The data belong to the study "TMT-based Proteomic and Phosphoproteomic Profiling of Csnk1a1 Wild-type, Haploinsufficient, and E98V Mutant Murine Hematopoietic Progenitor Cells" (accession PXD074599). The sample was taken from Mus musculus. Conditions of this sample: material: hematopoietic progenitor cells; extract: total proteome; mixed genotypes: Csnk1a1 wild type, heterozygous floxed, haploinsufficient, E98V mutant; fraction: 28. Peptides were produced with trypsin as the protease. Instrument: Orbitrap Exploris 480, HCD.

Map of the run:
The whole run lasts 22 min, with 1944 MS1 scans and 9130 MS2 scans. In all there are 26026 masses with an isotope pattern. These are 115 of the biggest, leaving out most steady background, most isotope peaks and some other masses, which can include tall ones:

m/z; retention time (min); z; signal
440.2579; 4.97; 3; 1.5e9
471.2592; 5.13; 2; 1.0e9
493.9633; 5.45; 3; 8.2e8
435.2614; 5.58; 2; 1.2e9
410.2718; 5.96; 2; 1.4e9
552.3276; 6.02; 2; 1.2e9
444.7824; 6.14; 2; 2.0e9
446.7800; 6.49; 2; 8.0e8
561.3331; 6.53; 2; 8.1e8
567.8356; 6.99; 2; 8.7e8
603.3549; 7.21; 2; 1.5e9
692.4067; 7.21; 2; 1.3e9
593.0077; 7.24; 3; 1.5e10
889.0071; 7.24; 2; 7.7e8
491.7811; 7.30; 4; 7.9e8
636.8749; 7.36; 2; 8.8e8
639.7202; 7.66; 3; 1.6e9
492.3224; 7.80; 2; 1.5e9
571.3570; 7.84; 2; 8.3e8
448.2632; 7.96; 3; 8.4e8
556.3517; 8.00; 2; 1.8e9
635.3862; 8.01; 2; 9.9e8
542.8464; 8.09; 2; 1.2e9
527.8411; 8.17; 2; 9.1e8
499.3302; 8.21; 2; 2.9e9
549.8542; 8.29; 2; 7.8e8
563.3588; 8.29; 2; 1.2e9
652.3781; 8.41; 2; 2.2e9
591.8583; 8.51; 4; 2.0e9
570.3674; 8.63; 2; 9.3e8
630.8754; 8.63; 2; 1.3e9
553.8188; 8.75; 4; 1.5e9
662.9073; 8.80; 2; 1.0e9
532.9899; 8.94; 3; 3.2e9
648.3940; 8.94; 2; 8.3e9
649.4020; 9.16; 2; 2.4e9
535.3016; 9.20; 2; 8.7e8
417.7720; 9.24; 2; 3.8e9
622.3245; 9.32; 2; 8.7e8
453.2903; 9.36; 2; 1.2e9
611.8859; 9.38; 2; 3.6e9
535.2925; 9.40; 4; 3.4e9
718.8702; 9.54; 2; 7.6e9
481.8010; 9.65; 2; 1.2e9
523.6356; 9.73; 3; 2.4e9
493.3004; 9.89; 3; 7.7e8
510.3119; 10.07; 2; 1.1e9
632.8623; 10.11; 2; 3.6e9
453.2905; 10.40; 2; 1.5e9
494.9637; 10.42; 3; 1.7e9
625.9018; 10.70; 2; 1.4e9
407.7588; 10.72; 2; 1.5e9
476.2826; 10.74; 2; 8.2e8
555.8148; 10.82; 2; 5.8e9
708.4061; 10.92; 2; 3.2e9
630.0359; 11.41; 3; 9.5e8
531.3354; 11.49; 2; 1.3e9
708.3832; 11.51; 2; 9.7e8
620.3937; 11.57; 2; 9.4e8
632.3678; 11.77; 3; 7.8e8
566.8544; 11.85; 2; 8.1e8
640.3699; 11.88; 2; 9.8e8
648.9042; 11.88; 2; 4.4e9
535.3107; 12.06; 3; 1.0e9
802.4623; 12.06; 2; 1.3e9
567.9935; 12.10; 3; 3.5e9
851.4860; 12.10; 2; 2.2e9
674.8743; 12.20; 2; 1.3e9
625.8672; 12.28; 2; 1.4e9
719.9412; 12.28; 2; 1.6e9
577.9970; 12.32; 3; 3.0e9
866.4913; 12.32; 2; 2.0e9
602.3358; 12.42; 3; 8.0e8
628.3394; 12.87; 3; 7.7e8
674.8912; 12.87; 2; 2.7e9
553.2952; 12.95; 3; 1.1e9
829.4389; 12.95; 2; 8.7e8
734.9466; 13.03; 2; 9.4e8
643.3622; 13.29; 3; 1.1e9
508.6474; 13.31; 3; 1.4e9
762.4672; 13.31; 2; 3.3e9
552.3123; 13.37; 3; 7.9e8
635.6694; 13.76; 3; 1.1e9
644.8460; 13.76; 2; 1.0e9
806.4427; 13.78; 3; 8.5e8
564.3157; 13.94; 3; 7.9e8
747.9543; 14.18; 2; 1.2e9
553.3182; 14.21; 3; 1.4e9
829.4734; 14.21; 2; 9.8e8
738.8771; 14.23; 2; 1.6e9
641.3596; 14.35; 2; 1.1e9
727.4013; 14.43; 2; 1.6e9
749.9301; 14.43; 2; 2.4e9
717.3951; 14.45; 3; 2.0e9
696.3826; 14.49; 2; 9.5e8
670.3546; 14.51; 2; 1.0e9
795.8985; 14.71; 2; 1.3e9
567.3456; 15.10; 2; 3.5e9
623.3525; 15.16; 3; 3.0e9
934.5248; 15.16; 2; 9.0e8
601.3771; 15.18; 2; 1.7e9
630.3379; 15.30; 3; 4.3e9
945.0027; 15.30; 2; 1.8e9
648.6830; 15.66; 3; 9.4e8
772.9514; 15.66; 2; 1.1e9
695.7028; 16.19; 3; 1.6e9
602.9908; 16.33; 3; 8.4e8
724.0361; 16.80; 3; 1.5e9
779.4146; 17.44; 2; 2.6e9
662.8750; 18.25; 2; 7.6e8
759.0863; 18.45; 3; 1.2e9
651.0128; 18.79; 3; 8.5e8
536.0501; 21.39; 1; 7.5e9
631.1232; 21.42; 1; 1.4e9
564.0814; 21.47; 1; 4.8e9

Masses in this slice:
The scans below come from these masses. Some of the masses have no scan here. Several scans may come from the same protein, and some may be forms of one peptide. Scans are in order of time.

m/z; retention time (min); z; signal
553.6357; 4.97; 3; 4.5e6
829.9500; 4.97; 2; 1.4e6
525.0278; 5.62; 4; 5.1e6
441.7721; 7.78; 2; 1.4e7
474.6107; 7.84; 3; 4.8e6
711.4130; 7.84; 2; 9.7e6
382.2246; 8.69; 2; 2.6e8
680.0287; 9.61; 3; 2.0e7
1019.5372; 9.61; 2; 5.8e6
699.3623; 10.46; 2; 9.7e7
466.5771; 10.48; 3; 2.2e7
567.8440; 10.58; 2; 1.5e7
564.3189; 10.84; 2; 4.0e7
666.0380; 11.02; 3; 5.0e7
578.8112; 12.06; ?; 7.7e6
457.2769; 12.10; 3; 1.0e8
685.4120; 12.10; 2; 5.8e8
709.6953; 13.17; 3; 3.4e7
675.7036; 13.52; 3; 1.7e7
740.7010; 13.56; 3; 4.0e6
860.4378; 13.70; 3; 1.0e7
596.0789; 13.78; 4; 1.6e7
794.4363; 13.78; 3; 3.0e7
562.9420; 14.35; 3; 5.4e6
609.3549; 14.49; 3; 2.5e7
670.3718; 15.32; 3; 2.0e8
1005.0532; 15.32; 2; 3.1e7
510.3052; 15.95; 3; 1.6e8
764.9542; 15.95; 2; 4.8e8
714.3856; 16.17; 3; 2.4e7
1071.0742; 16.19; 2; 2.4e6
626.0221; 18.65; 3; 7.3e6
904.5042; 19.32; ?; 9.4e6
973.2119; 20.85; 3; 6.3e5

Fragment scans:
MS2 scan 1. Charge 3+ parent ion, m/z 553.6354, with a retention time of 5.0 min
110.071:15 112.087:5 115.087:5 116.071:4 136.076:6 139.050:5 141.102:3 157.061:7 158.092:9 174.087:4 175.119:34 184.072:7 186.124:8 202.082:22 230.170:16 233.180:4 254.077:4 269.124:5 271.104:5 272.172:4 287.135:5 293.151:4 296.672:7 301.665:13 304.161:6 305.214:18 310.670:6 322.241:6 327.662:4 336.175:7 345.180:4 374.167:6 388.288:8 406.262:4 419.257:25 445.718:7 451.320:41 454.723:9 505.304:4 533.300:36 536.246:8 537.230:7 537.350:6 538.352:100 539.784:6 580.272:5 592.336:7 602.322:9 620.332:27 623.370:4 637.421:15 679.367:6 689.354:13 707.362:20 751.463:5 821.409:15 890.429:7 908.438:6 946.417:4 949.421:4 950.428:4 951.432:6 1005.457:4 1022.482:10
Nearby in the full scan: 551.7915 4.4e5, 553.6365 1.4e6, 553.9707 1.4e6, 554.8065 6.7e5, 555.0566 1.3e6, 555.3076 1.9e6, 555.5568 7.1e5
Peptide matches:
1. (tmtpro)-NNSSNSNVSK(tmtpro) 99%
Source protein: Bromodomain-containing protein 4 (Brd4, Q9ESU6)
Peak assignments: {"451.320": "y1", "538.352": "y2", "637.421": "y3", "751.463": "y4", "419.257": "b1", "533.300": "b2", "620.332": "b3", "707.362": "b4", "821.409": "b5", "908.438": "b6", "1022.482": "b7", "602.322": "b3-H2O", "689.354": "b4-H2O", "890.429": "b6-H2O", "1005.457": "b7-NH3", "505.304": "a2", "592.336": "a3", "679.367": "a4", "174.087": "int. NS-CO", "184.072": "int. NS-H2O", "202.082": "int. NS", "305.214": "intact tag"}

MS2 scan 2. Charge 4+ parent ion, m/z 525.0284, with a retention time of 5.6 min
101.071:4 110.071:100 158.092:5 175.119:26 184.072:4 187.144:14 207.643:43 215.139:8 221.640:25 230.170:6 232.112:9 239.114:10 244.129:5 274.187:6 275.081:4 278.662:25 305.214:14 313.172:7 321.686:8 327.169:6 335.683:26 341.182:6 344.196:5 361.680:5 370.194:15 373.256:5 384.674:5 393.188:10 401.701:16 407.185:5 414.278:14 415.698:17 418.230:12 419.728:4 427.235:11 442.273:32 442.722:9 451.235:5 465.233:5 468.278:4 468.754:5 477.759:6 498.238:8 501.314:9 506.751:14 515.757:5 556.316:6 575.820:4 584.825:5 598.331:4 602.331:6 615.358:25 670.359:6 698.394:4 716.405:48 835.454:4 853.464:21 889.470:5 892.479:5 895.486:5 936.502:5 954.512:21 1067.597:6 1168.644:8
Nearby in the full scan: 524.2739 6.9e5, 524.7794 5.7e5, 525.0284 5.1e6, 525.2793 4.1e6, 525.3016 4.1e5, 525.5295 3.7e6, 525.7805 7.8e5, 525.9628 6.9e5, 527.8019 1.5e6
Peptide matches:
1. (tmtpro)-HNNC(cam)VTLTHTNQVVR 99%
Source protein: von Willebrand factor A domain-containing protein 8 (Vwa8, Q8CC88)
Peak assignments: {"175.119": "y1", "274.187": "y2", "373.256": "y3", "501.314": "y4", "615.358": "y5", "716.405": "y6", "853.464": "y7", "427.235": "y7++", "954.512": "y8", "477.759": "y8++", "1067.597": "y9", "1168.644": "y10", "584.825": "y10++", "442.273": "b1", "221.640": "b1++", "556.316": "b2", "278.662": "b2++", "670.359": "b3", "335.683": "b3++", "415.698": "b4++", "465.233": "b5++", "515.757": "b6++", "158.092": "y1-NH3", "598.331": "y5-NH3", "698.394": "y6-H2O", "835.454": "y7-H2O", "418.230": "y7-H2O++", "936.502": "y8-H2O", "468.754": "y8-H2O++", "575.820": "y10-H2O++", "327.169": "b3-NH3++", "407.185": "b4-NH3++", "506.751": "b6-H2O++", "414.278": "a1", "187.144": "int. TL-CO", "215.139": "int. TL", "239.114": "int. TH", "275.081": "int. NC(cam)", "101.071": "imm Q", "110.071": "imm H", "305.214": "intact tag"}

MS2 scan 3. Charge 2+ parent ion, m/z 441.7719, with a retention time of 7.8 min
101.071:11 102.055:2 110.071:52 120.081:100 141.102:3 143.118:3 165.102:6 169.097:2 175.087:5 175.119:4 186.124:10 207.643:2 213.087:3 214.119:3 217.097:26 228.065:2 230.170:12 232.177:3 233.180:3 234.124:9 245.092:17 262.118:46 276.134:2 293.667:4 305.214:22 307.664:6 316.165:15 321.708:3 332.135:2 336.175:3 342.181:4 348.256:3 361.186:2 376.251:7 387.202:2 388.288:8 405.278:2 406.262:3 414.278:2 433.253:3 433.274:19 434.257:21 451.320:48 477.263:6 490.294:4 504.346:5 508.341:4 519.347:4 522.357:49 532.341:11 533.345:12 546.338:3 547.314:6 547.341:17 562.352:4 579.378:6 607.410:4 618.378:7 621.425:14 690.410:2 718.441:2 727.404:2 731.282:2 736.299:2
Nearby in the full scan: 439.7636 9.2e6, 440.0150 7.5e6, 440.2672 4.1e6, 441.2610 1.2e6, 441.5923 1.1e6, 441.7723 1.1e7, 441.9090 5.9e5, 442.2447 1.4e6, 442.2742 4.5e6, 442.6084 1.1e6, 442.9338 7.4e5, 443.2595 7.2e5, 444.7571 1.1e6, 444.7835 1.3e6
Peptide matches: no peptide assigned

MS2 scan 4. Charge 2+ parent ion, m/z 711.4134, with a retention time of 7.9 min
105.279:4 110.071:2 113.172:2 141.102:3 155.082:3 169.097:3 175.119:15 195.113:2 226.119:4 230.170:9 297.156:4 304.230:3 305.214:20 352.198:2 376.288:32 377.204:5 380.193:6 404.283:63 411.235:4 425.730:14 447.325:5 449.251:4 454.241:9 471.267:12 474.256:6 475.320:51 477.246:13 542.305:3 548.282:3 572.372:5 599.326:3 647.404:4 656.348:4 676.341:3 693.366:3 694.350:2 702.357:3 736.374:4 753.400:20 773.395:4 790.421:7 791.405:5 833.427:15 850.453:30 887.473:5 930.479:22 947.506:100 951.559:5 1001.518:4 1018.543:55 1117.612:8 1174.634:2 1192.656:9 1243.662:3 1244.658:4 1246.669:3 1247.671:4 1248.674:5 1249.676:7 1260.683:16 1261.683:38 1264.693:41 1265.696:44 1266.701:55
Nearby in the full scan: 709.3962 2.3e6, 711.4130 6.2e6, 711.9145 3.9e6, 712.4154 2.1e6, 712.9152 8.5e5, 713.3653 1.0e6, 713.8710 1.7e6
Peptide matches:
1. (tmtpro)-VAPPPGGAPGAAR 99%
Source protein: Egl nine homolog 1 (Egln1, Q91YE3)
Peak assignments: {"175.119": "y1", "471.267": "y5", "542.305": "y6", "599.326": "y7", "656.348": "y8", "753.400": "y9", "377.204": "y9++", "850.453": "y10", "425.730": "y10++", "947.506": "y11", "474.256": "y11++", "1018.543": "y12", "404.283": "b1", "475.320": "b2", "572.372": "b3", "951.559": "b8", "454.241": "y5-NH3", "736.374": "y9-NH3", "833.427": "y10-NH3", "930.479": "y11-NH3", "1001.518": "y12-NH3", "376.288": "a1", "447.325": "a2", "141.102": "int. AP-CO", "155.082": "int. PG", "169.097": "int. AP", "195.113": "int. PP", "226.119": "int. GAP", "297.156": "int. APGA", "380.193": "int. PPGGA", "477.246": "int. PPPGGA", "305.214": "intact tag"}

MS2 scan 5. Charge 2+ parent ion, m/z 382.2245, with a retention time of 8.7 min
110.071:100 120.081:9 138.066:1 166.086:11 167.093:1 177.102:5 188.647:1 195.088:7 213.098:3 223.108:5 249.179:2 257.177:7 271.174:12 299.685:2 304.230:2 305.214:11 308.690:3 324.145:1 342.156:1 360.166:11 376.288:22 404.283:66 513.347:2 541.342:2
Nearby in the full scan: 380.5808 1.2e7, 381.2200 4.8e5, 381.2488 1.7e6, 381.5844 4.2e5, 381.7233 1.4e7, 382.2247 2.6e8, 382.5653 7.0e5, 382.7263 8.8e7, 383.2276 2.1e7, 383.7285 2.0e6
Peptide matches: none found

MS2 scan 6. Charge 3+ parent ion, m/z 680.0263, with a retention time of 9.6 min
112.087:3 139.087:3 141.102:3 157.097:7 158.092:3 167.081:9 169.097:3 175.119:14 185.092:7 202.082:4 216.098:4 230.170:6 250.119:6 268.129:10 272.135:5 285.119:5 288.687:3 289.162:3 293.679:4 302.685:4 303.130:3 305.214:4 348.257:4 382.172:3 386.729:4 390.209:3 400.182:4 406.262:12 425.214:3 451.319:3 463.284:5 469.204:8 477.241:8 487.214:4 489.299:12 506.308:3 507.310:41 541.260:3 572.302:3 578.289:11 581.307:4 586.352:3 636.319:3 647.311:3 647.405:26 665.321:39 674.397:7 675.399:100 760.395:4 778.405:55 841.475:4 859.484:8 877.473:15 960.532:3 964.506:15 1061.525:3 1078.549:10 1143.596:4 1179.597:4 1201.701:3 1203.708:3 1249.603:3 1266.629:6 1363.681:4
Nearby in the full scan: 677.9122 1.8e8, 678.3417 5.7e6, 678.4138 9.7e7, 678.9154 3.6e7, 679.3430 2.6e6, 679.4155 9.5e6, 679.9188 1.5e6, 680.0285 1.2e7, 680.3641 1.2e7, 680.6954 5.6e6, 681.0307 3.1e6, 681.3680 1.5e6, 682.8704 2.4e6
Peptide matches:
1. (tmtpro)-TTPAPSTNSVLSTSTNR 99%
Source protein: Serine/threonine-protein kinase MARK2 (Mark2, Q05512)
Peak assignments: {"175.119": "y1", "289.162": "y2", "390.209": "y3", "477.241": "y4", "578.289": "y5", "665.321": "y6", "778.405": "y7", "877.473": "y8", "964.506": "y9", "1078.549": "y10", "1179.597": "y11", "1266.629": "y12", "1363.681": "y13", "406.262": "b1", "507.310": "b2", "675.399": "b4", "859.484": "b6", "960.532": "b7", "158.092": "y1-NH3", "272.135": "y2-NH3", "647.311": "y6-H2O", "760.395": "y7-H2O", "1061.525": "y10-NH3", "1249.603": "y12-NH3", "489.299": "b2-H2O", "586.352": "b3-H2O", "841.475": "b6-H2O", "1143.596": "b9-H2O", "647.405": "a4", "141.102": "int. PA-CO", "157.097": "int. PS-CO", "167.081": "int. PS-H2O", "169.097": "int. PA", "185.092": "int. PS", "202.082": "int. NS", "216.098": "int. TN", "285.119": "int. STN-H2O", "303.130": "int. STN", "400.182": "int. PSTN", "487.214": "int. PSTNS", "112.087": "imm R-NH3", "305.214": "intact tag"}

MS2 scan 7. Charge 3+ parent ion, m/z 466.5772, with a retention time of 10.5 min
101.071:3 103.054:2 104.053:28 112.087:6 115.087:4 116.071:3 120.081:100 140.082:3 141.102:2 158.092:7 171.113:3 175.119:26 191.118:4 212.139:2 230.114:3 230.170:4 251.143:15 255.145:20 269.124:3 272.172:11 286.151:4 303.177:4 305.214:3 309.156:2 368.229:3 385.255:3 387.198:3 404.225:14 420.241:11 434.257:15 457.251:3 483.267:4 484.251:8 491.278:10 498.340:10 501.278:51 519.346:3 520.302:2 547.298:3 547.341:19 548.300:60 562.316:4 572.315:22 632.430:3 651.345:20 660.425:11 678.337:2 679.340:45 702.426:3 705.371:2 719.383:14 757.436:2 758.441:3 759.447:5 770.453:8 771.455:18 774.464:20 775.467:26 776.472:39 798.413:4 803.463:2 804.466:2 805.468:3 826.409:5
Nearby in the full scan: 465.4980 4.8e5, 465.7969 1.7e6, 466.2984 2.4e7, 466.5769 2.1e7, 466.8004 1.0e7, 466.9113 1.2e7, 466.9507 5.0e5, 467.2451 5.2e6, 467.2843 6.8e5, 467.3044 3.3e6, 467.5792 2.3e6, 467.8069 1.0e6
Peptide matches:
1. (tmtpro)-DAGMFAPTQR 99%
Source protein: Choline-phosphate cytidylyltransferase A (Pcyt1a, P49586)
Peak assignments: {"175.119": "y1", "303.177": "y2", "404.225": "y3", "501.278": "y4", "251.143": "y4++", "572.315": "y5", "719.383": "y6", "420.241": "b1", "491.278": "b2", "548.300": "b3", "679.340": "b4", "826.409": "b5", "158.092": "y1-NH3", "286.151": "y2-NH3", "387.198": "y3-NH3", "483.267": "y4-H2O", "484.251": "y4-NH3", "520.302": "a3", "651.345": "a4", "798.413": "a5", "230.114": "int. TQ", "101.071": "imm Q", "104.053": "imm M", "112.087": "imm R-NH3", "120.081": "imm F", "305.214": "intact tag"}

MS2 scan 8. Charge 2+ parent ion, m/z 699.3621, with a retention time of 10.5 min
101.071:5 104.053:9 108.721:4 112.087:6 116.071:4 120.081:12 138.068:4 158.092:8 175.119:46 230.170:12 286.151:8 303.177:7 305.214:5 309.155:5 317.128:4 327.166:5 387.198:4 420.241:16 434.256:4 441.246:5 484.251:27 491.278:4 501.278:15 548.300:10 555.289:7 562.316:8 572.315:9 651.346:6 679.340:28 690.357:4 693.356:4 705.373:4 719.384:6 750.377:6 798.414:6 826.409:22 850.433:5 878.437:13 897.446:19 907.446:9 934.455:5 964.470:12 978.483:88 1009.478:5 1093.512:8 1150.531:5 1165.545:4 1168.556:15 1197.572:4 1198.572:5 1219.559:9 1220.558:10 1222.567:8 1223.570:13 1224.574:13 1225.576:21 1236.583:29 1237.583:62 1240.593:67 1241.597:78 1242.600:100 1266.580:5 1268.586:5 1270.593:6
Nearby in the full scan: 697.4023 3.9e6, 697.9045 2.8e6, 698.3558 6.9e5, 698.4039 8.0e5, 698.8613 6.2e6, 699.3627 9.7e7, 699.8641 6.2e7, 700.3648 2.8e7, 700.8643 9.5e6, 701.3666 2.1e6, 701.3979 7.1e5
Same neutral mass as scan 7, at another charge and at about the same time. Recurring here: that scan's b3, b4, b5, y1, y2, y4, y5 and y6.
Peptide matches:
1. (tmtpro)-DAGMFAPTQR 99%
Source protein: Choline-phosphate cytidylyltransferase A (Pcyt1a, P49586)
Peak assignments: {"175.119": "y1", "303.177": "y2", "501.278": "y4", "572.315": "y5", "719.384": "y6", "907.446": "y8", "978.483": "y9", "420.241": "b1", "491.278": "b2", "548.300": "b3", "679.340": "b4", "826.409": "b5", "897.446": "b6", "158.092": "y1-NH3", "286.151": "y2-NH3", "387.198": "y3-NH3", "484.251": "y4-NH3", "555.289": "y5-NH3", "651.346": "a4", "798.414": "a5", "690.357": "precursor-H2O++", "309.155": "int. PTQ-H2O", "327.166": "int. PTQ", "101.071": "imm Q", "104.053": "imm M", "112.087": "imm R-NH3", "120.081": "imm F", "305.214": "intact tag"}

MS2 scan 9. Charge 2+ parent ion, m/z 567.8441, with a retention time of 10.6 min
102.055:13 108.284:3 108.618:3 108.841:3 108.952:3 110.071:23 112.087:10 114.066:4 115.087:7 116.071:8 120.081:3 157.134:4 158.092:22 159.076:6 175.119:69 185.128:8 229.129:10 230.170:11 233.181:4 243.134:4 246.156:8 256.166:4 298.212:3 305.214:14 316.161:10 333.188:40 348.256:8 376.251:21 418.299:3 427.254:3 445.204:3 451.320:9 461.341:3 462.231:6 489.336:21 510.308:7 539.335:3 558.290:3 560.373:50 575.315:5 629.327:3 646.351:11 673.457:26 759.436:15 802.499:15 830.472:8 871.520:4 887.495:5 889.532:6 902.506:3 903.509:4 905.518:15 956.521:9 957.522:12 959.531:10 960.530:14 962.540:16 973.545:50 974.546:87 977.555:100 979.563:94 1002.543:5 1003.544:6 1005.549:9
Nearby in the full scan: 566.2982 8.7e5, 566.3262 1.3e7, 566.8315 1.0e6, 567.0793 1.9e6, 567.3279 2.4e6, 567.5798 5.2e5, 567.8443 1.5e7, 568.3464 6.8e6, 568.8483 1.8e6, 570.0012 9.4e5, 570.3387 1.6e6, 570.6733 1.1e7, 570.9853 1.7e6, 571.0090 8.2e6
Peptide matches:
1. (tmtpro)-ALALESAR 99%
Source protein: Short-chain specific acyl-CoA dehydrogenase, mitochondrial (Acads, Q07417)
Peak assignments: {"175.119": "y1", "246.156": "y2", "333.188": "y3", "462.231": "y4", "575.315": "y5", "646.351": "y6", "759.436": "y7", "376.251": "b1", "489.336": "b2", "560.373": "b3", "673.457": "b4", "802.499": "b5", "889.532": "b6", "158.092": "y1-NH3", "229.129": "y2-NH3", "316.161": "y3-NH3", "445.204": "y4-NH3", "558.290": "y5-NH3", "629.327": "y6-NH3", "871.520": "b6-H2O", "348.256": "a1", "461.341": "a2", "298.212": "int. LAL", "427.254": "int. LALE", "102.055": "imm E", "112.087": "imm R-NH3", "305.214": "intact tag"}

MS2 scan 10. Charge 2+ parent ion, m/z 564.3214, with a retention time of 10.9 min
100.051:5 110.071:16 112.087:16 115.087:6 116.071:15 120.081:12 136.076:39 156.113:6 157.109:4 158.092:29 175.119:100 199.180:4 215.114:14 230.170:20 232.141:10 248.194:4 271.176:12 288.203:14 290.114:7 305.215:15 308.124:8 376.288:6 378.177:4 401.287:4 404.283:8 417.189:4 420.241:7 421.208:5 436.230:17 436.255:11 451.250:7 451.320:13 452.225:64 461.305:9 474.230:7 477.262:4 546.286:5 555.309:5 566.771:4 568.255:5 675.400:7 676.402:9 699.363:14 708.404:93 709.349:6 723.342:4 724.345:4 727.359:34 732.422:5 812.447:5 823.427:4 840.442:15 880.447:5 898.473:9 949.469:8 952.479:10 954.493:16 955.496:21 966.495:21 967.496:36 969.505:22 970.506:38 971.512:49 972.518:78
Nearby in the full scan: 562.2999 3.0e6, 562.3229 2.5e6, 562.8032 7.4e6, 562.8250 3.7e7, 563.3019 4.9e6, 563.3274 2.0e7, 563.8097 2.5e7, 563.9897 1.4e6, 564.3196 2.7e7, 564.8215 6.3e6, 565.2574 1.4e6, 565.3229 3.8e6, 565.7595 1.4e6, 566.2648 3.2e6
Peptide matches:
1. (tmtpro)-DGSYLLR 95%
Source protein: Dual adapter for phosphotyrosine and 3-phosphotyrosine and 3-phosphoinositide (Dapp1, Q9QXT1) (or a close relative)
Peak assignments: {"175.119": "y1", "288.203": "y2", "401.287": "y3", "708.404": "y6", "420.241": "b1", "477.262": "b2", "727.359": "b4", "840.442": "b5", "157.109": "y1-H2O", "158.092": "y1-NH3", "271.176": "y2-NH3", "546.286": "b3-H2O", "709.349": "b4-H2O", "699.363": "a4", "812.447": "a5", "290.114": "int. GSY-H2O", "308.124": "int. GSY", "421.208": "int. GSYL", "112.087": "imm R-NH3", "136.076": "imm Y", "305.215": "intact tag"}

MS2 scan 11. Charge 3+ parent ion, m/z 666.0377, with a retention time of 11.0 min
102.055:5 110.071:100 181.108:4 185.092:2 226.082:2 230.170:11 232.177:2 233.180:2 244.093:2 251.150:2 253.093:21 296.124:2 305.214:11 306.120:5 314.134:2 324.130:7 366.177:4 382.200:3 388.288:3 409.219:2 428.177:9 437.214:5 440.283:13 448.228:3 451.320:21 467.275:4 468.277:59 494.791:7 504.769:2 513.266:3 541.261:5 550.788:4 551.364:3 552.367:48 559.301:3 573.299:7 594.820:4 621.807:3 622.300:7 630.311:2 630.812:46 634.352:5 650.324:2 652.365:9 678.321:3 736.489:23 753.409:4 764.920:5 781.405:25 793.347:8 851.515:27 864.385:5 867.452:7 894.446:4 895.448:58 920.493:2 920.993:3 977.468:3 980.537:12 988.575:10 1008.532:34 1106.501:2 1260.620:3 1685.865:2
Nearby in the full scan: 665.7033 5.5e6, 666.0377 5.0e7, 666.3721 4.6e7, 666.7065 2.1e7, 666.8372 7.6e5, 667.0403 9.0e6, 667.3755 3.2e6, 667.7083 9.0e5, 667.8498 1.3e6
Peptide matches:
1. (tmtpro)-YPSENLHDAITK(tmtpro) 99%
Source protein: von Willebrand factor A domain-containing protein 8 (Vwa8, Q8CC88)
Peak assignments: {"451.320": "y1", "552.367": "y2", "736.489": "y4", "851.515": "y5", "988.575": "y6", "494.791": "y6++", "764.920": "y11++", "468.277": "b1", "652.365": "b3", "781.405": "b4", "895.448": "b5", "1008.532": "b6", "573.299": "b7++", "1260.620": "b8", "630.812": "b8++", "634.352": "b3-H2O", "621.807": "b8-H2O++", "622.300": "b8-NH3++", "440.283": "a1", "753.409": "a4", "867.452": "a5", "980.537": "a6", "185.092": "int. PS", "226.082": "int. EN-H2O", "244.093": "int. EN", "251.150": "int. LH", "253.093": "int. HD", "296.124": "int. PSE-H2O", "314.134": "int. PSE", "324.130": "int. HDA", "366.177": "int. LHD", "428.177": "int. PSEN", "437.214": "int. LHDA", "541.261": "int. PSENL", "678.321": "int. PSENLH", "102.055": "imm E", "110.071": "imm H", "305.214": "intact tag"}

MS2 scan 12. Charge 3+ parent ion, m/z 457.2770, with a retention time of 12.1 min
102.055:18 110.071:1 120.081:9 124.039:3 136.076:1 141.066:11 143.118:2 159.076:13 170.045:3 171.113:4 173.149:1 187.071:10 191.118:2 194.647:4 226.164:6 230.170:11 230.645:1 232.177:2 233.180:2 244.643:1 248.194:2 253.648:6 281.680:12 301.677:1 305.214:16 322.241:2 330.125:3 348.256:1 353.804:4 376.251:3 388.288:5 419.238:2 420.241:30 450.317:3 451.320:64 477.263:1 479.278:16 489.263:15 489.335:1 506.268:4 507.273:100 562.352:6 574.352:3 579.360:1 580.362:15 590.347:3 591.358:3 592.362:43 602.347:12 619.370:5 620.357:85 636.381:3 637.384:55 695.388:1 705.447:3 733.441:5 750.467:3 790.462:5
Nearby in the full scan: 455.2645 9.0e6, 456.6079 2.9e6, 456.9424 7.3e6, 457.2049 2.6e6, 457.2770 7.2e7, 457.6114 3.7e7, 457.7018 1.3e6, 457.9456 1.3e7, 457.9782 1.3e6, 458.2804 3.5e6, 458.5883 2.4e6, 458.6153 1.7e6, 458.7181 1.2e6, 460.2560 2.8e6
Peptide matches:
1. (tmtpro)-DSLLGEK(tmtpro) 99%
Source protein: DNA replication licensing factor MCM7 (Mcm7, Q61881)
Peak assignments: {"451.320": "y1", "226.164": "y1++", "580.362": "y2", "637.384": "y3", "750.467": "y4", "420.241": "b1", "507.273": "b2", "620.357": "b3", "733.441": "b4", "790.462": "b5", "562.352": "y2-H2O", "281.680": "y2-H2O++", "619.370": "y3-H2O", "489.263": "b2-H2O", "602.347": "b3-H2O", "479.278": "a2", "592.362": "a3", "705.447": "a4", "143.118": "int. LG-CO", "159.076": "int. GE-CO", "171.113": "int. LG", "187.071": "int. GE", "102.055": "imm E", "305.214": "intact tag"}

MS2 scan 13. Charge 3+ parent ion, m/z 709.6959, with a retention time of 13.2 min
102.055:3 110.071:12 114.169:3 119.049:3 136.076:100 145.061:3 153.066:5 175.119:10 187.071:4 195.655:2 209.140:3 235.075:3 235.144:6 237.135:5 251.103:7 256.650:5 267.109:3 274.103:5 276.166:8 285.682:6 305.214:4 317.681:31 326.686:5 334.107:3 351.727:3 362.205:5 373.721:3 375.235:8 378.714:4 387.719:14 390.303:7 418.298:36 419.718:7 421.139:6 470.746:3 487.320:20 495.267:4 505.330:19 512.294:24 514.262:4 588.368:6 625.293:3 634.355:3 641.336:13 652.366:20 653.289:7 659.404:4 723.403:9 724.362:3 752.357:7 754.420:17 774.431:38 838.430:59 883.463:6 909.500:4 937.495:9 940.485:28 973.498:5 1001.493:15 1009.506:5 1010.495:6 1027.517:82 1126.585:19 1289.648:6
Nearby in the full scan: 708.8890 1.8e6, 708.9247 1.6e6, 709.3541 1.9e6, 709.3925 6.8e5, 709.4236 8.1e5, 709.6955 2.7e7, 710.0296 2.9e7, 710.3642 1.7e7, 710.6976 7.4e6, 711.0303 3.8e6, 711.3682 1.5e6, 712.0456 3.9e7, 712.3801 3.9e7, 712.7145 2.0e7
Peptide matches:
1. (tmtpro)-ISM(ox)ADYVSGELEHVTR 99%
Source protein: ATP-dependent 6-phosphofructokinase, liver type (Pfkl, P12382)
Peak assignments: {"175.119": "y1", "276.166": "y2", "375.235": "y3", "512.294": "y4", "256.650": "y4++", "641.336": "y5", "754.420": "y6", "883.463": "y7", "940.485": "y8", "470.746": "y8++", "1027.517": "y9", "514.262": "y9++", "1126.585": "y10", "1289.648": "y11", "418.298": "b1", "505.330": "b2", "652.366": "b3", "723.403": "b4", "838.430": "b5", "1001.493": "b6", "495.267": "y4-NH3", "1009.506": "y9-H2O", "1010.495": "y9-NH3", "487.320": "b2-H2O", "588.368": "b3-CH4SO", "634.355": "b3-H2O", "659.404": "b4-CH4SO", "774.431": "b5-CH4SO", "937.495": "b6-CH4SO", "390.303": "a1", "973.498": "a6", "145.061": "int. SG", "187.071": "int. AD", "209.140": "int. HV-CO", "235.075": "int. SM(ox)", "237.135": "int. HV", "267.109": "int. EH", "274.103": "int. SGE", "334.107": "int. M(ox)AD", "421.139": "int. SM(ox)AD", "102.055": "imm E", "110.071": "imm H", "136.076": "imm Y", "305.214": "intact tag"}

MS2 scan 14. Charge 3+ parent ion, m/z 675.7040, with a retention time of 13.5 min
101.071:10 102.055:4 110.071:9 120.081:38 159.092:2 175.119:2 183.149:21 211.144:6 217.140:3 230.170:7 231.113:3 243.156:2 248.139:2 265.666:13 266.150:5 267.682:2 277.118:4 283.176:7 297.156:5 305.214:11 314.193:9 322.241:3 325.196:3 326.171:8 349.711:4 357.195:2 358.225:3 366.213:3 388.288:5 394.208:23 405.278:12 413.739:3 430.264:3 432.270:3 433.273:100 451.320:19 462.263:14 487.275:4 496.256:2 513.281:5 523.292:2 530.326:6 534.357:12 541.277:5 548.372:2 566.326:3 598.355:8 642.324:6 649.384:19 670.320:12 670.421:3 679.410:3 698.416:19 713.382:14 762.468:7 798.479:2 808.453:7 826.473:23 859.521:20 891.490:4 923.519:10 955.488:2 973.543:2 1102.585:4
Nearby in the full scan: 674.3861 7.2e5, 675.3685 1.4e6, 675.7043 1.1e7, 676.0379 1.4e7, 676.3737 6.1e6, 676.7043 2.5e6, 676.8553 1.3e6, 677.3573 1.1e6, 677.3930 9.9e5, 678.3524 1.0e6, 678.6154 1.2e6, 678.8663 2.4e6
Peptide matches:
1. (tmtpro)-QPPAQFEPLDM(ox)K(tmtpro) 99%
Source protein: DNA replication licensing factor MCM7 (Mcm7, Q61881)
Peak assignments: {"451.320": "y1", "598.355": "y2", "713.382": "y3", "357.195": "y3++", "413.739": "y4++", "923.519": "y5", "462.263": "y5++", "433.273": "b1", "530.326": "b2", "698.416": "b4", "826.473": "b5", "973.543": "b6", "1102.585": "b7", "534.357": "y2-CH4SO", "649.384": "y3-CH4SO", "325.196": "y3-CH4SO++", "762.468": "y4-CH4SO", "808.453": "y4-H2O", "859.521": "y5-CH4SO", "430.264": "y5-CH4SO++", "405.278": "a1", "670.421": "a4", "798.479": "a5", "183.149": "int. PL-CO", "211.144": "int. PL", "266.150": "int. PPA", "277.118": "int. FE", "297.156": "int. PAQ", "326.171": "int. PLD", "394.208": "int. PPAQ", "541.277": "int. PPAQF", "670.320": "int. PPAQFE", "101.071": "imm Q", "102.055": "imm E", "120.081": "imm F", "305.214": "intact tag"}

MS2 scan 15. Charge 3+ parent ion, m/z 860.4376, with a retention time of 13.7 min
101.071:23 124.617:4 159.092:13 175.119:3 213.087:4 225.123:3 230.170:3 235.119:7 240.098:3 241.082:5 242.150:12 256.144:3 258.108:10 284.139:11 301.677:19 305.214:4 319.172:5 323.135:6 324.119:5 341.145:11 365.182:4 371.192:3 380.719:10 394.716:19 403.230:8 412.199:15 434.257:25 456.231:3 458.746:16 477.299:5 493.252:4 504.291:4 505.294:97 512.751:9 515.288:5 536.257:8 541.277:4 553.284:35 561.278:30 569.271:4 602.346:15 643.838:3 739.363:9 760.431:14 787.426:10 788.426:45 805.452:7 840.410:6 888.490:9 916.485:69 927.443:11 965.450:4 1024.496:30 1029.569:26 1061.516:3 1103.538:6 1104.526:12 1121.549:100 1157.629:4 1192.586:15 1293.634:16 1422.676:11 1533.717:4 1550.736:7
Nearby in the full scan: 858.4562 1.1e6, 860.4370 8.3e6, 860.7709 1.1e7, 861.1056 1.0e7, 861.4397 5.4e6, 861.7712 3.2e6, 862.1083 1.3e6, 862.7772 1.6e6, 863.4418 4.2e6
Peptide matches:
1. (tmtpro)-EAPWQIQETAPPSTWPHSGR 99%
Source protein: Multidrug resistance-associated protein 1 (Abcc1, O35379)
Peak assignments: {"175.119": "y1", "319.172": "y3", "456.231": "y4", "553.284": "y5", "739.363": "y6", "840.410": "y7", "927.443": "y8", "1024.496": "y9", "512.751": "y9++", "1121.549": "y10", "561.278": "y10++", "1192.586": "y11", "1293.634": "y12", "1422.676": "y13", "1550.736": "y14", "434.257": "b1", "505.294": "b2", "602.346": "b3", "788.426": "b4", "916.485": "b5", "1029.569": "b6", "1157.629": "b7", "536.257": "y5-NH3", "412.199": "y7-NH3++", "1103.538": "y10-H2O", "1104.526": "y10-NH3", "1533.717": "y14-NH3", "477.299": "a2", "760.431": "a4", "888.490": "a5", "235.119": "int. PH", "240.098": "int. QE-H2O", "242.150": "int. QI", "256.144": "int. PW-CO", "258.108": "int. QE", "284.139": "int. PW", "371.192": "int. IQE", "569.271": "int. PPSTW", "101.071": "imm Q", "159.092": "imm W", "305.214": "intact tag"}

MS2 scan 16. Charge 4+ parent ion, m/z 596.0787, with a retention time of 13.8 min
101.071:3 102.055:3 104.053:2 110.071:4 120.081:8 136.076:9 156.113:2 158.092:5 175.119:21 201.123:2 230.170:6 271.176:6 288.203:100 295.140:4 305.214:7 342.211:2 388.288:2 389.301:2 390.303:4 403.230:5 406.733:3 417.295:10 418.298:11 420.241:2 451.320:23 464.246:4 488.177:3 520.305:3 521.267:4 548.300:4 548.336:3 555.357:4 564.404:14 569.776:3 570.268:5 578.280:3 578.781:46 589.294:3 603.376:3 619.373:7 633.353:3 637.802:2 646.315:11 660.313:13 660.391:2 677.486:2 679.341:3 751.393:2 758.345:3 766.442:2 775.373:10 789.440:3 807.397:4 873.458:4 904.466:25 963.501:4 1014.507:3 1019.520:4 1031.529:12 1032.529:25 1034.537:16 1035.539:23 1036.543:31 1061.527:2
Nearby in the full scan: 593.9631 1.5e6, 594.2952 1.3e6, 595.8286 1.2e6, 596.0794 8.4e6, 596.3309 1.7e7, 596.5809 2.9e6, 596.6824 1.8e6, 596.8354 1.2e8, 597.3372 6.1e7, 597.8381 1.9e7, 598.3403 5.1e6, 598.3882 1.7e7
Peptide matches:
1. (tmtpro)-LHQEDNDYINASLIK(tmtpro) 99%
Source protein: Tyrosine-protein phosphatase non-receptor type 1 (Ptpn1, P35821)
Peak assignments: {"451.320": "y1", "564.404": "y2", "677.486": "y3", "418.298": "b1", "555.357": "b2", "342.211": "b3++", "406.733": "b4++", "464.246": "b5++", "521.267": "b6++", "578.781": "b7++", "660.313": "b8++", "569.776": "b7-H2O++", "570.268": "b7-NH3++", "390.303": "a1", "101.071": "imm Q", "102.055": "imm E", "110.071": "imm H", "136.076": "imm Y", "305.214": "intact tag"}

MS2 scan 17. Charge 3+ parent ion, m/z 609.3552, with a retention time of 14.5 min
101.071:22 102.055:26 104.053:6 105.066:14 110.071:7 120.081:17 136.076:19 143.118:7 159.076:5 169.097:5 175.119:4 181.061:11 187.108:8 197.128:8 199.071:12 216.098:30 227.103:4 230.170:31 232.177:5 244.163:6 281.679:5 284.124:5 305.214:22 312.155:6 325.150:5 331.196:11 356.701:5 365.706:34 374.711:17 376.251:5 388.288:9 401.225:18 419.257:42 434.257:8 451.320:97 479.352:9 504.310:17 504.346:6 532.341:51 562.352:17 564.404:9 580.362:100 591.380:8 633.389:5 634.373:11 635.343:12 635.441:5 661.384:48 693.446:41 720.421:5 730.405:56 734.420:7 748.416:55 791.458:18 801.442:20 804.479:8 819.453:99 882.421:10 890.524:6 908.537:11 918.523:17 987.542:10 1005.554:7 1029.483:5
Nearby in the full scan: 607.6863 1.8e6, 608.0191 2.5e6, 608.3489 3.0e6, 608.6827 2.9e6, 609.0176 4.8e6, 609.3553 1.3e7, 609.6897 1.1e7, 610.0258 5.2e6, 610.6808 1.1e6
Peptide matches:
1. (tmtpro)-NLESAVSQIEK(tmtpro) 99%
Source protein: Rho-associated protein kinase 1 (Rock1, P70335)
Peak assignments: {"451.320": "y1", "580.362": "y2", "693.446": "y3", "908.537": "y5", "504.310": "y6++", "419.257": "b1", "532.341": "b2", "661.384": "b3", "748.416": "b4", "819.453": "b5", "918.523": "b6", "1005.554": "b7", "562.352": "y2-H2O", "281.679": "y2-H2O++", "804.479": "y4-NH3", "890.524": "y5-H2O", "730.405": "b4-H2O", "801.442": "b5-H2O", "987.542": "b7-H2O", "504.346": "a2", "633.389": "a3", "720.421": "a4", "791.458": "a5", "159.076": "int. SA", "169.097": "int. VS-H2O", "187.108": "int. VS", "216.098": "int. SQ", "101.071": "imm Q", "102.055": "imm E", "305.214": "intact tag"}

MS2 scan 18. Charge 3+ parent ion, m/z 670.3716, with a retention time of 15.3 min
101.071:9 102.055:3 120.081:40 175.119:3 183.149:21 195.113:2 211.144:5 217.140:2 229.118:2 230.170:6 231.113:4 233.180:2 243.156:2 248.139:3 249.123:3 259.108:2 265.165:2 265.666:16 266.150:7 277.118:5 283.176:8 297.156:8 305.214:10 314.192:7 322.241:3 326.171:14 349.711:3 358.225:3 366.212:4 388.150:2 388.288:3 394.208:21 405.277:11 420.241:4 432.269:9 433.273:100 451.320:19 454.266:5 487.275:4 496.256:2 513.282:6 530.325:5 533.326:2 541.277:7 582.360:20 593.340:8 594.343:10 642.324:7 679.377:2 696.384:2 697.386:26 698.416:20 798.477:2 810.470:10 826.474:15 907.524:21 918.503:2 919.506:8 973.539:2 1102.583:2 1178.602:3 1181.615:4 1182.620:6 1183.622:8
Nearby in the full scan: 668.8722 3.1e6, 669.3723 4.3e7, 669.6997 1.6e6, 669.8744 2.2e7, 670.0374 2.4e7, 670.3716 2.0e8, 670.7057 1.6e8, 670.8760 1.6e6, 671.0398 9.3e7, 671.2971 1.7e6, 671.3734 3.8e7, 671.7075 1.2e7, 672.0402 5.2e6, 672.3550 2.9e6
Compared with scan 14, this peptide measures about 16.00 Da lighter. The peaks in common include scan 14's b1, b2, b4, b5, b6, b7 and y1. Moved by the same mass, divided by the ion's charge: scan 14's y2 to 582.360, y3 to 697.386, y5 to 907.524, y5++ to 454.266.
Peptide matches:
1. (tmtpro)-QPPAQFEPLDMK(tmtpro) 99%
Source protein: DNA replication licensing factor MCM7 (Mcm7, Q61881)
Peak assignments: {"451.320": "y1", "582.360": "y2", "697.386": "y3", "810.470": "y4", "907.524": "y5", "454.266": "y5++", "433.273": "b1", "530.325": "b2", "698.416": "b4", "826.474": "b5", "973.539": "b6", "1102.583": "b7", "679.377": "y3-H2O", "1182.620": "b8-NH3", "405.277": "a1", "798.477": "a5", "183.149": "int. PL-CO", "195.113": "int. PP", "211.144": "int. PL", "229.118": "int. LD", "249.123": "int. FE-CO", "259.108": "int. FE-H2O", "266.150": "int. PPA", "277.118": "int. FE", "297.156": "int. PAQ", "326.171": "int. PLD", "394.208": "int. PPAQ", "541.277": "int. PPAQF", "101.071": "imm Q", "102.055": "imm E", "120.081": "imm F", "305.214": "intact tag", "1183.622": "b8-NH3 13C"}

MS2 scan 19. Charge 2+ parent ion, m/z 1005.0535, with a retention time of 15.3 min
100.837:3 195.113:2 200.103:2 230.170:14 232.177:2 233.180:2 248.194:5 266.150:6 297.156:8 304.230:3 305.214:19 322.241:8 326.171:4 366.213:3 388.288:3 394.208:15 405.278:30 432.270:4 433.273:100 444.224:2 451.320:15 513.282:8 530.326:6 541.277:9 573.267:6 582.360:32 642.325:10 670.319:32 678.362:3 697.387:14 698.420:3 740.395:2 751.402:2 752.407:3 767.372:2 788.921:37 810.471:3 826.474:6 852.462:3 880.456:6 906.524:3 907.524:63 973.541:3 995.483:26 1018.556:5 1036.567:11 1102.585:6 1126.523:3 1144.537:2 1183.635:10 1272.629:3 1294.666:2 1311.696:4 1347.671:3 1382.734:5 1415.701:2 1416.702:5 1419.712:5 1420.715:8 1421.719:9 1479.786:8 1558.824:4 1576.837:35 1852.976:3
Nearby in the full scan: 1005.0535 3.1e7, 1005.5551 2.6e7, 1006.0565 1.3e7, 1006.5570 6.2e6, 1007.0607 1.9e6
The same neutral mass as scan 18, at another charge and at about the same time. The peaks in common include that scan's b5, b6, b7, y1, y2, y3, y4 and y5.
Peptide matches:
1. (tmtpro)-QPPAQFEPLDMK(tmtpro) 99%
Source protein: DNA replication licensing factor MCM7 (Mcm7, Q61881)
Peak assignments: {"451.320": "y1", "582.360": "y2", "697.387": "y3", "810.471": "y4", "907.524": "y5", "1036.567": "y6", "1183.635": "y7", "1311.696": "y8", "1382.734": "y9", "1479.786": "y10", "740.395": "y10++", "1576.837": "y11", "788.921": "y11++", "433.273": "b1", "530.326": "b2", "698.420": "b4", "826.474": "b5", "973.541": "b6", "1102.585": "b7", "1018.556": "y6-H2O", "1294.666": "y8-NH3", "1558.824": "y11-H2O", "405.278": "a1", "195.113": "int. PP", "200.103": "int. AQ", "266.150": "int. PPA", "297.156": "int. PAQ", "326.171": "int. PLD", "394.208": "int. PPAQ", "444.224": "int. PAQF", "541.277": "int. PPAQF", "573.267": "int. PAQFE", "670.319": "int. PPAQFE", "305.214": "intact tag"}

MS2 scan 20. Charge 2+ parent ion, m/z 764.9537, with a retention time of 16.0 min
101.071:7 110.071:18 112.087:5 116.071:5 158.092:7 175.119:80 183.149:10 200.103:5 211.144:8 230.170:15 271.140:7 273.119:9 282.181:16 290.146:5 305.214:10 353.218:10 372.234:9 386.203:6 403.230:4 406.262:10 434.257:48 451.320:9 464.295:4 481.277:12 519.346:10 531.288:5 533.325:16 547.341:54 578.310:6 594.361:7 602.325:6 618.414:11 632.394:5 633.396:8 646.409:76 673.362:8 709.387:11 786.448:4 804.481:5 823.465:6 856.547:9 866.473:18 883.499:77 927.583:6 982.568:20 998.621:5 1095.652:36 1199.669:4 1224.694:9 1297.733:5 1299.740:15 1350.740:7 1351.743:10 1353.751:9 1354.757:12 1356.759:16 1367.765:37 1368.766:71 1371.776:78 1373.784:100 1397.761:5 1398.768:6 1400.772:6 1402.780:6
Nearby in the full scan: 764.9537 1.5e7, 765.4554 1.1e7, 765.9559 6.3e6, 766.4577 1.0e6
Peptide matches:
1. (tmtpro)-ELVPIAAQLDR 99%
Source protein: Short-chain specific acyl-CoA dehydrogenase, mitochondrial (Acads, Q07417)
Peak assignments: {"175.119": "y1", "290.146": "y2", "403.230": "y3", "531.288": "y4", "602.325": "y5", "673.362": "y6", "786.448": "y7", "883.499": "y8", "982.568": "y9", "1095.652": "y10", "434.257": "b1", "547.341": "b2", "646.409": "b3", "856.547": "b5", "927.583": "b6", "998.621": "b7", "158.092": "y1-NH3", "273.119": "y2-NH3", "386.203": "y3-NH3", "866.473": "y8-NH3", "406.262": "a1", "519.346": "a2", "618.414": "a3", "183.149": "int. PI-CO", "200.103": "int. AQ", "211.144": "int. PI", "271.140": "int. AAQ", "282.181": "int. PIA", "353.218": "int. PIAA", "481.277": "int. PIAAQ", "594.361": "int. PIAAQL", "101.071": "imm Q", "112.087": "imm R-NH3", "305.214": "intact tag"}

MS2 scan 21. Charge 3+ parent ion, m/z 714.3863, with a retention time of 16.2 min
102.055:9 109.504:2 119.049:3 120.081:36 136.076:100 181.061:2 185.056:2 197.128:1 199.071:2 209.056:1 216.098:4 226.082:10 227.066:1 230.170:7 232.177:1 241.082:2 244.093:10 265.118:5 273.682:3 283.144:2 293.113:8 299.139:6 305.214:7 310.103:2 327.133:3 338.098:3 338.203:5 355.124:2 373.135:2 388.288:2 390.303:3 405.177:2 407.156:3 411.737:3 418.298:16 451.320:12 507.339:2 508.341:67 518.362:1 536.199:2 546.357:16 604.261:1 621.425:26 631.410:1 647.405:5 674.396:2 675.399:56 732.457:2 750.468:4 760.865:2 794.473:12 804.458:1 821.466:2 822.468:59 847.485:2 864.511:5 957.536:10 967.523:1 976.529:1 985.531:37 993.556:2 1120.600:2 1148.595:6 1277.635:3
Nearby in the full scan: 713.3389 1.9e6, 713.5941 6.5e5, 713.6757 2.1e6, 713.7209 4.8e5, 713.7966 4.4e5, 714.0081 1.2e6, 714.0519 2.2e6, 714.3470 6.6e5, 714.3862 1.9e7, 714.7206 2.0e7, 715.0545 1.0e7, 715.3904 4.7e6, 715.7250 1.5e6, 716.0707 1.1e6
Peptide matches:
1. (tmtpro)-LQEFYYENELGK(tmtpro) 99%
Source protein: DNA replication licensing factor MCM7 (Mcm7, Q61881)
Peak assignments: {"451.320": "y1", "508.341": "y2", "621.425": "y3", "750.468": "y4", "864.511": "y5", "993.556": "y6", "418.298": "b1", "546.357": "b2", "675.399": "b3", "822.468": "b4", "985.531": "b5", "1148.595": "b6", "1277.635": "b7", "732.457": "y4-H2O", "847.485": "y5-NH3", "976.529": "y6-NH3", "804.458": "b4-H2O", "967.523": "b5-H2O", "390.303": "a1", "518.362": "a2", "647.405": "a3", "794.473": "a4", "957.536": "a5", "1120.600": "a6", "216.098": "int. EN-CO", "226.082": "int. EN-H2O", "244.093": "int. EN", "265.118": "int. YE-CO", "293.113": "int. YE", "299.139": "int. YY-CO", "327.133": "int. YY", "355.124": "int. ENE-H2O", "373.135": "int. ENE", "405.177": "int. QEF", "407.156": "int. YEN", "536.199": "int. YENE", "102.055": "imm E", "120.081": "imm F", "136.076": "imm Y", "305.214": "intact tag"}

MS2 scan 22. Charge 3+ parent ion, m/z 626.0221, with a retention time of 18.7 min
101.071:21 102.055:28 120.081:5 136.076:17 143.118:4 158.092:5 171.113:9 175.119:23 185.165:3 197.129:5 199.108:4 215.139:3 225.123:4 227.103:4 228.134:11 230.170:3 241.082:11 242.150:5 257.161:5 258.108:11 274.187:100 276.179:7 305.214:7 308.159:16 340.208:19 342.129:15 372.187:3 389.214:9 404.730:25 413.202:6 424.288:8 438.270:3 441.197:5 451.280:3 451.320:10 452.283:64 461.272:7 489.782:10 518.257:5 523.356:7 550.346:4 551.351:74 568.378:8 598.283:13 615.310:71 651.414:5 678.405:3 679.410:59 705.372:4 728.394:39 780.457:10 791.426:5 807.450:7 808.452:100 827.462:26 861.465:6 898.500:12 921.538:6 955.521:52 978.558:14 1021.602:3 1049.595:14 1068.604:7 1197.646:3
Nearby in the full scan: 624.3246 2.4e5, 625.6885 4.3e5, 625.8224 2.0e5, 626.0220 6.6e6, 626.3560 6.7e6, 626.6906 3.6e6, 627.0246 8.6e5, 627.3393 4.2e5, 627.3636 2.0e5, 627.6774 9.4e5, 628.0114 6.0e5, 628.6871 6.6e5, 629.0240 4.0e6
Peptide matches:
1. (tmtpro)-FVQELGAVLPEDVR 99%
Source protein: Kinetochore-associated protein NSL1 homolog (Nsl1, Q8K305)
Peak assignments: {"175.119": "y1", "274.187": "y2", "389.214": "y3", "518.257": "y4", "615.310": "y5", "308.159": "y5++", "728.394": "y6", "827.462": "y7", "898.500": "y8", "955.521": "y9", "1068.604": "y10", "1197.646": "y11", "452.283": "b1", "551.351": "b2", "679.410": "b3", "808.452": "b4", "921.538": "b5", "978.558": "b6", "1049.595": "b7", "158.092": "y1-NH3", "257.161": "y2-NH3", "372.187": "y3-NH3", "598.283": "y5-NH3", "791.426": "b4-NH3", "424.288": "a1", "523.356": "a2", "651.414": "a3", "780.457": "a4", "1021.602": "a7", "143.118": "int. LG-CO", "171.113": "int. LG", "199.108": "int. PE-CO", "227.103": "int. PE", "228.134": "int. VQ", "242.150": "int. LGA", "258.108": "int. QE", "342.129": "int. PED", "441.197": "int. PEDV", "101.071": "imm Q", "102.055": "imm E", "120.081": "imm F", "305.214": "intact tag"}

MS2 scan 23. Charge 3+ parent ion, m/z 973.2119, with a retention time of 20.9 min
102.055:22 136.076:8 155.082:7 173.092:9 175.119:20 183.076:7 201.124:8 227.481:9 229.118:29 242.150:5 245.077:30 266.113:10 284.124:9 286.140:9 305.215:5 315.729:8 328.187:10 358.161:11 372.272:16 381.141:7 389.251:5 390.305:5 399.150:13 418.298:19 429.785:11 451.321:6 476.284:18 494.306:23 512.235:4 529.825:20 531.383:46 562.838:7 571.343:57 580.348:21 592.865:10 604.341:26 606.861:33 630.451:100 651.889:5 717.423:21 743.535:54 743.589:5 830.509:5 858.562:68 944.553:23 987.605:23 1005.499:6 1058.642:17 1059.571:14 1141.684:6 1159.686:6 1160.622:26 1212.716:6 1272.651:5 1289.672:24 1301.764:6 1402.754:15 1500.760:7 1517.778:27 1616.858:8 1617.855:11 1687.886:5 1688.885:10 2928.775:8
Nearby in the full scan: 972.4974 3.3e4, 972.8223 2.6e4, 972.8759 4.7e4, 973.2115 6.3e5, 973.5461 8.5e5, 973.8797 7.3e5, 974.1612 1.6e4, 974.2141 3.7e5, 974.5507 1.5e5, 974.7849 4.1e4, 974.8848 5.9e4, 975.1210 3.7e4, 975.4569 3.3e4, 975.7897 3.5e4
Peptide matches:
1. (tmtpro)-ILVLDEATAAVDLETDNLIQSTIR 90%
Source protein: Multidrug resistance-associated protein 1 (Abcc1, O35379)
Peak assignments: {"175.119": "y1", "389.251": "y3", "476.284": "y4", "604.341": "y5", "717.423": "y6", "830.509": "y7", "944.553": "y8", "1059.571": "y9", "1160.622": "y10", "1289.672": "y11", "1402.754": "y12", "1517.778": "y13", "1616.858": "y14", "1687.886": "y15", "418.298": "b1", "531.383": "b2", "630.451": "b3", "743.535": "b4", "858.562": "b5", "987.605": "b6", "1058.642": "b7", "1159.686": "b8", "1301.764": "b10", "1272.651": "y11-NH3", "1500.760": "y13-NH3", "1141.684": "b8-H2O", "1212.716": "b9-H2O", "390.305": "a1", "155.082": "int. AT-H2O", "173.092": "int. AT", "201.124": "int. LD-CO", "229.118": "int. LD", "242.150": "int. IQ", "245.077": "int. DE", "286.140": "int. AVD", "328.187": "int. VLD", "358.161": "int. LDE", "102.055": "imm E", "305.215": "intact tag", "1617.855": "y14 13C", "1688.885": "y15 13C"}

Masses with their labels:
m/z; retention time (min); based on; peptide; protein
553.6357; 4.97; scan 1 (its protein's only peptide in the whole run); (tmtpro)-NNSSNSNVSK(tmtpro); Brd4 (rests on one peptide)
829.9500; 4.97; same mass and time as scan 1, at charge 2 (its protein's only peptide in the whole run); (tmtpro)-NNSSNSNVSK(tmtpro); Brd4 (rests on one peptide)
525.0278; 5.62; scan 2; (tmtpro)-HNNC(cam)VTLTHTNQVVR; Vwa8
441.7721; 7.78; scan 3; unknown; -
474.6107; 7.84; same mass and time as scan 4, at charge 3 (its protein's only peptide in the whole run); (tmtpro)-VAPPPGGAPGAAR; Egln1 (rests on one peptide)
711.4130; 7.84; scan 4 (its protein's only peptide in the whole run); (tmtpro)-VAPPPGGAPGAAR; Egln1 (rests on one peptide)
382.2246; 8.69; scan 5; unknown; -
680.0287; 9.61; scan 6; (tmtpro)-TTPAPSTNSVLSTSTNR; Mark2
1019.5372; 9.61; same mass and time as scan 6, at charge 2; (tmtpro)-TTPAPSTNSVLSTSTNR; Mark2
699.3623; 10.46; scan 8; (tmtpro)-DAGMFAPTQR; Pcyt1a
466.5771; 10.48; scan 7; (tmtpro)-DAGMFAPTQR; Pcyt1a
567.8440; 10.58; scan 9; (tmtpro)-ALALESAR; Acads
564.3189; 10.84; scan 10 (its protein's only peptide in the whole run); (tmtpro)-DGSYLLR; Dapp1 (or a close relative) (rests on one peptide)
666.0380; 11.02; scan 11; (tmtpro)-YPSENLHDAITK(tmtpro); Vwa8
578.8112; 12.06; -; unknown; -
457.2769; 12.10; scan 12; (tmtpro)-DSLLGEK(tmtpro); Mcm7
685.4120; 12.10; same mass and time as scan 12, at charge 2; (tmtpro)-DSLLGEK(tmtpro); Mcm7
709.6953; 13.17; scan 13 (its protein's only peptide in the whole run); (tmtpro)-ISM(ox)ADYVSGELEHVTR; Pfkl (rests on one peptide)
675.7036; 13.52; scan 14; (tmtpro)-QPPAQFEPLDM(ox)K(tmtpro); Mcm7
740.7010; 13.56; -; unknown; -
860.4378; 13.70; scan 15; (tmtpro)-EAPWQIQETAPPSTWPHSGR; Abcc1
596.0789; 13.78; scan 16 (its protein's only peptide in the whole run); (tmtpro)-LHQEDNDYINASLIK(tmtpro); Ptpn1 (rests on one peptide)
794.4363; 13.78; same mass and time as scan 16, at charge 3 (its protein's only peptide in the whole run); (tmtpro)-LHQEDNDYINASLIK(tmtpro); Ptpn1 (rests on one peptide)
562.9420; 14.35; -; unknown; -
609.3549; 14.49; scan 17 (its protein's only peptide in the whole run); (tmtpro)-NLESAVSQIEK(tmtpro); Rock1 (rests on one peptide)
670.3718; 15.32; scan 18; (tmtpro)-QPPAQFEPLDMK(tmtpro); Mcm7
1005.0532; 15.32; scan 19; (tmtpro)-QPPAQFEPLDMK(tmtpro); Mcm7
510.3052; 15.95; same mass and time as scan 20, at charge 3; (tmtpro)-ELVPIAAQLDR; Acads
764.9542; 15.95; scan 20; (tmtpro)-ELVPIAAQLDR; Acads
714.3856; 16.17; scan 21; (tmtpro)-LQEFYYENELGK(tmtpro); Mcm7
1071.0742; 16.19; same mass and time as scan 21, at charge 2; (tmtpro)-LQEFYYENELGK(tmtpro); Mcm7
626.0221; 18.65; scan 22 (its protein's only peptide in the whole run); (tmtpro)-FVQELGAVLPEDVR; Nsl1 (rests on one peptide)
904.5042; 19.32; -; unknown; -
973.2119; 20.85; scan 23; (tmtpro)-ILVLDEATAAVDLETDNLIQSTIR; Abcc1

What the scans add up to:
- Scans 2 and 11: 2 peptides of von Willebrand factor A domain-containing protein 8 (Vwa8, Q8CC88). These scans cover residues 671-682 and 1412-1426 of its 1905 residues.
- Scans 9 and 20: 2 peptides of Short-chain specific acyl-CoA dehydrogenase, mitochondrial (Acads, Q07417). These scans cover residues 52-62 and 318-325 of its 412 residues.
- Scans 12, 14, 18, 19 and 21: 3 peptides of DNA replication licensing factor MCM7 (Mcm7, Q61881). These scans cover residues 17-28, 546-557 and 642-648 of its 719 residues.
- Scans 15 and 23: 2 peptides of Multidrug resistance-associated protein 1 (Abcc1, O35379). These scans cover residues 1270-1289 and 1447-1470 of its 1528 residues.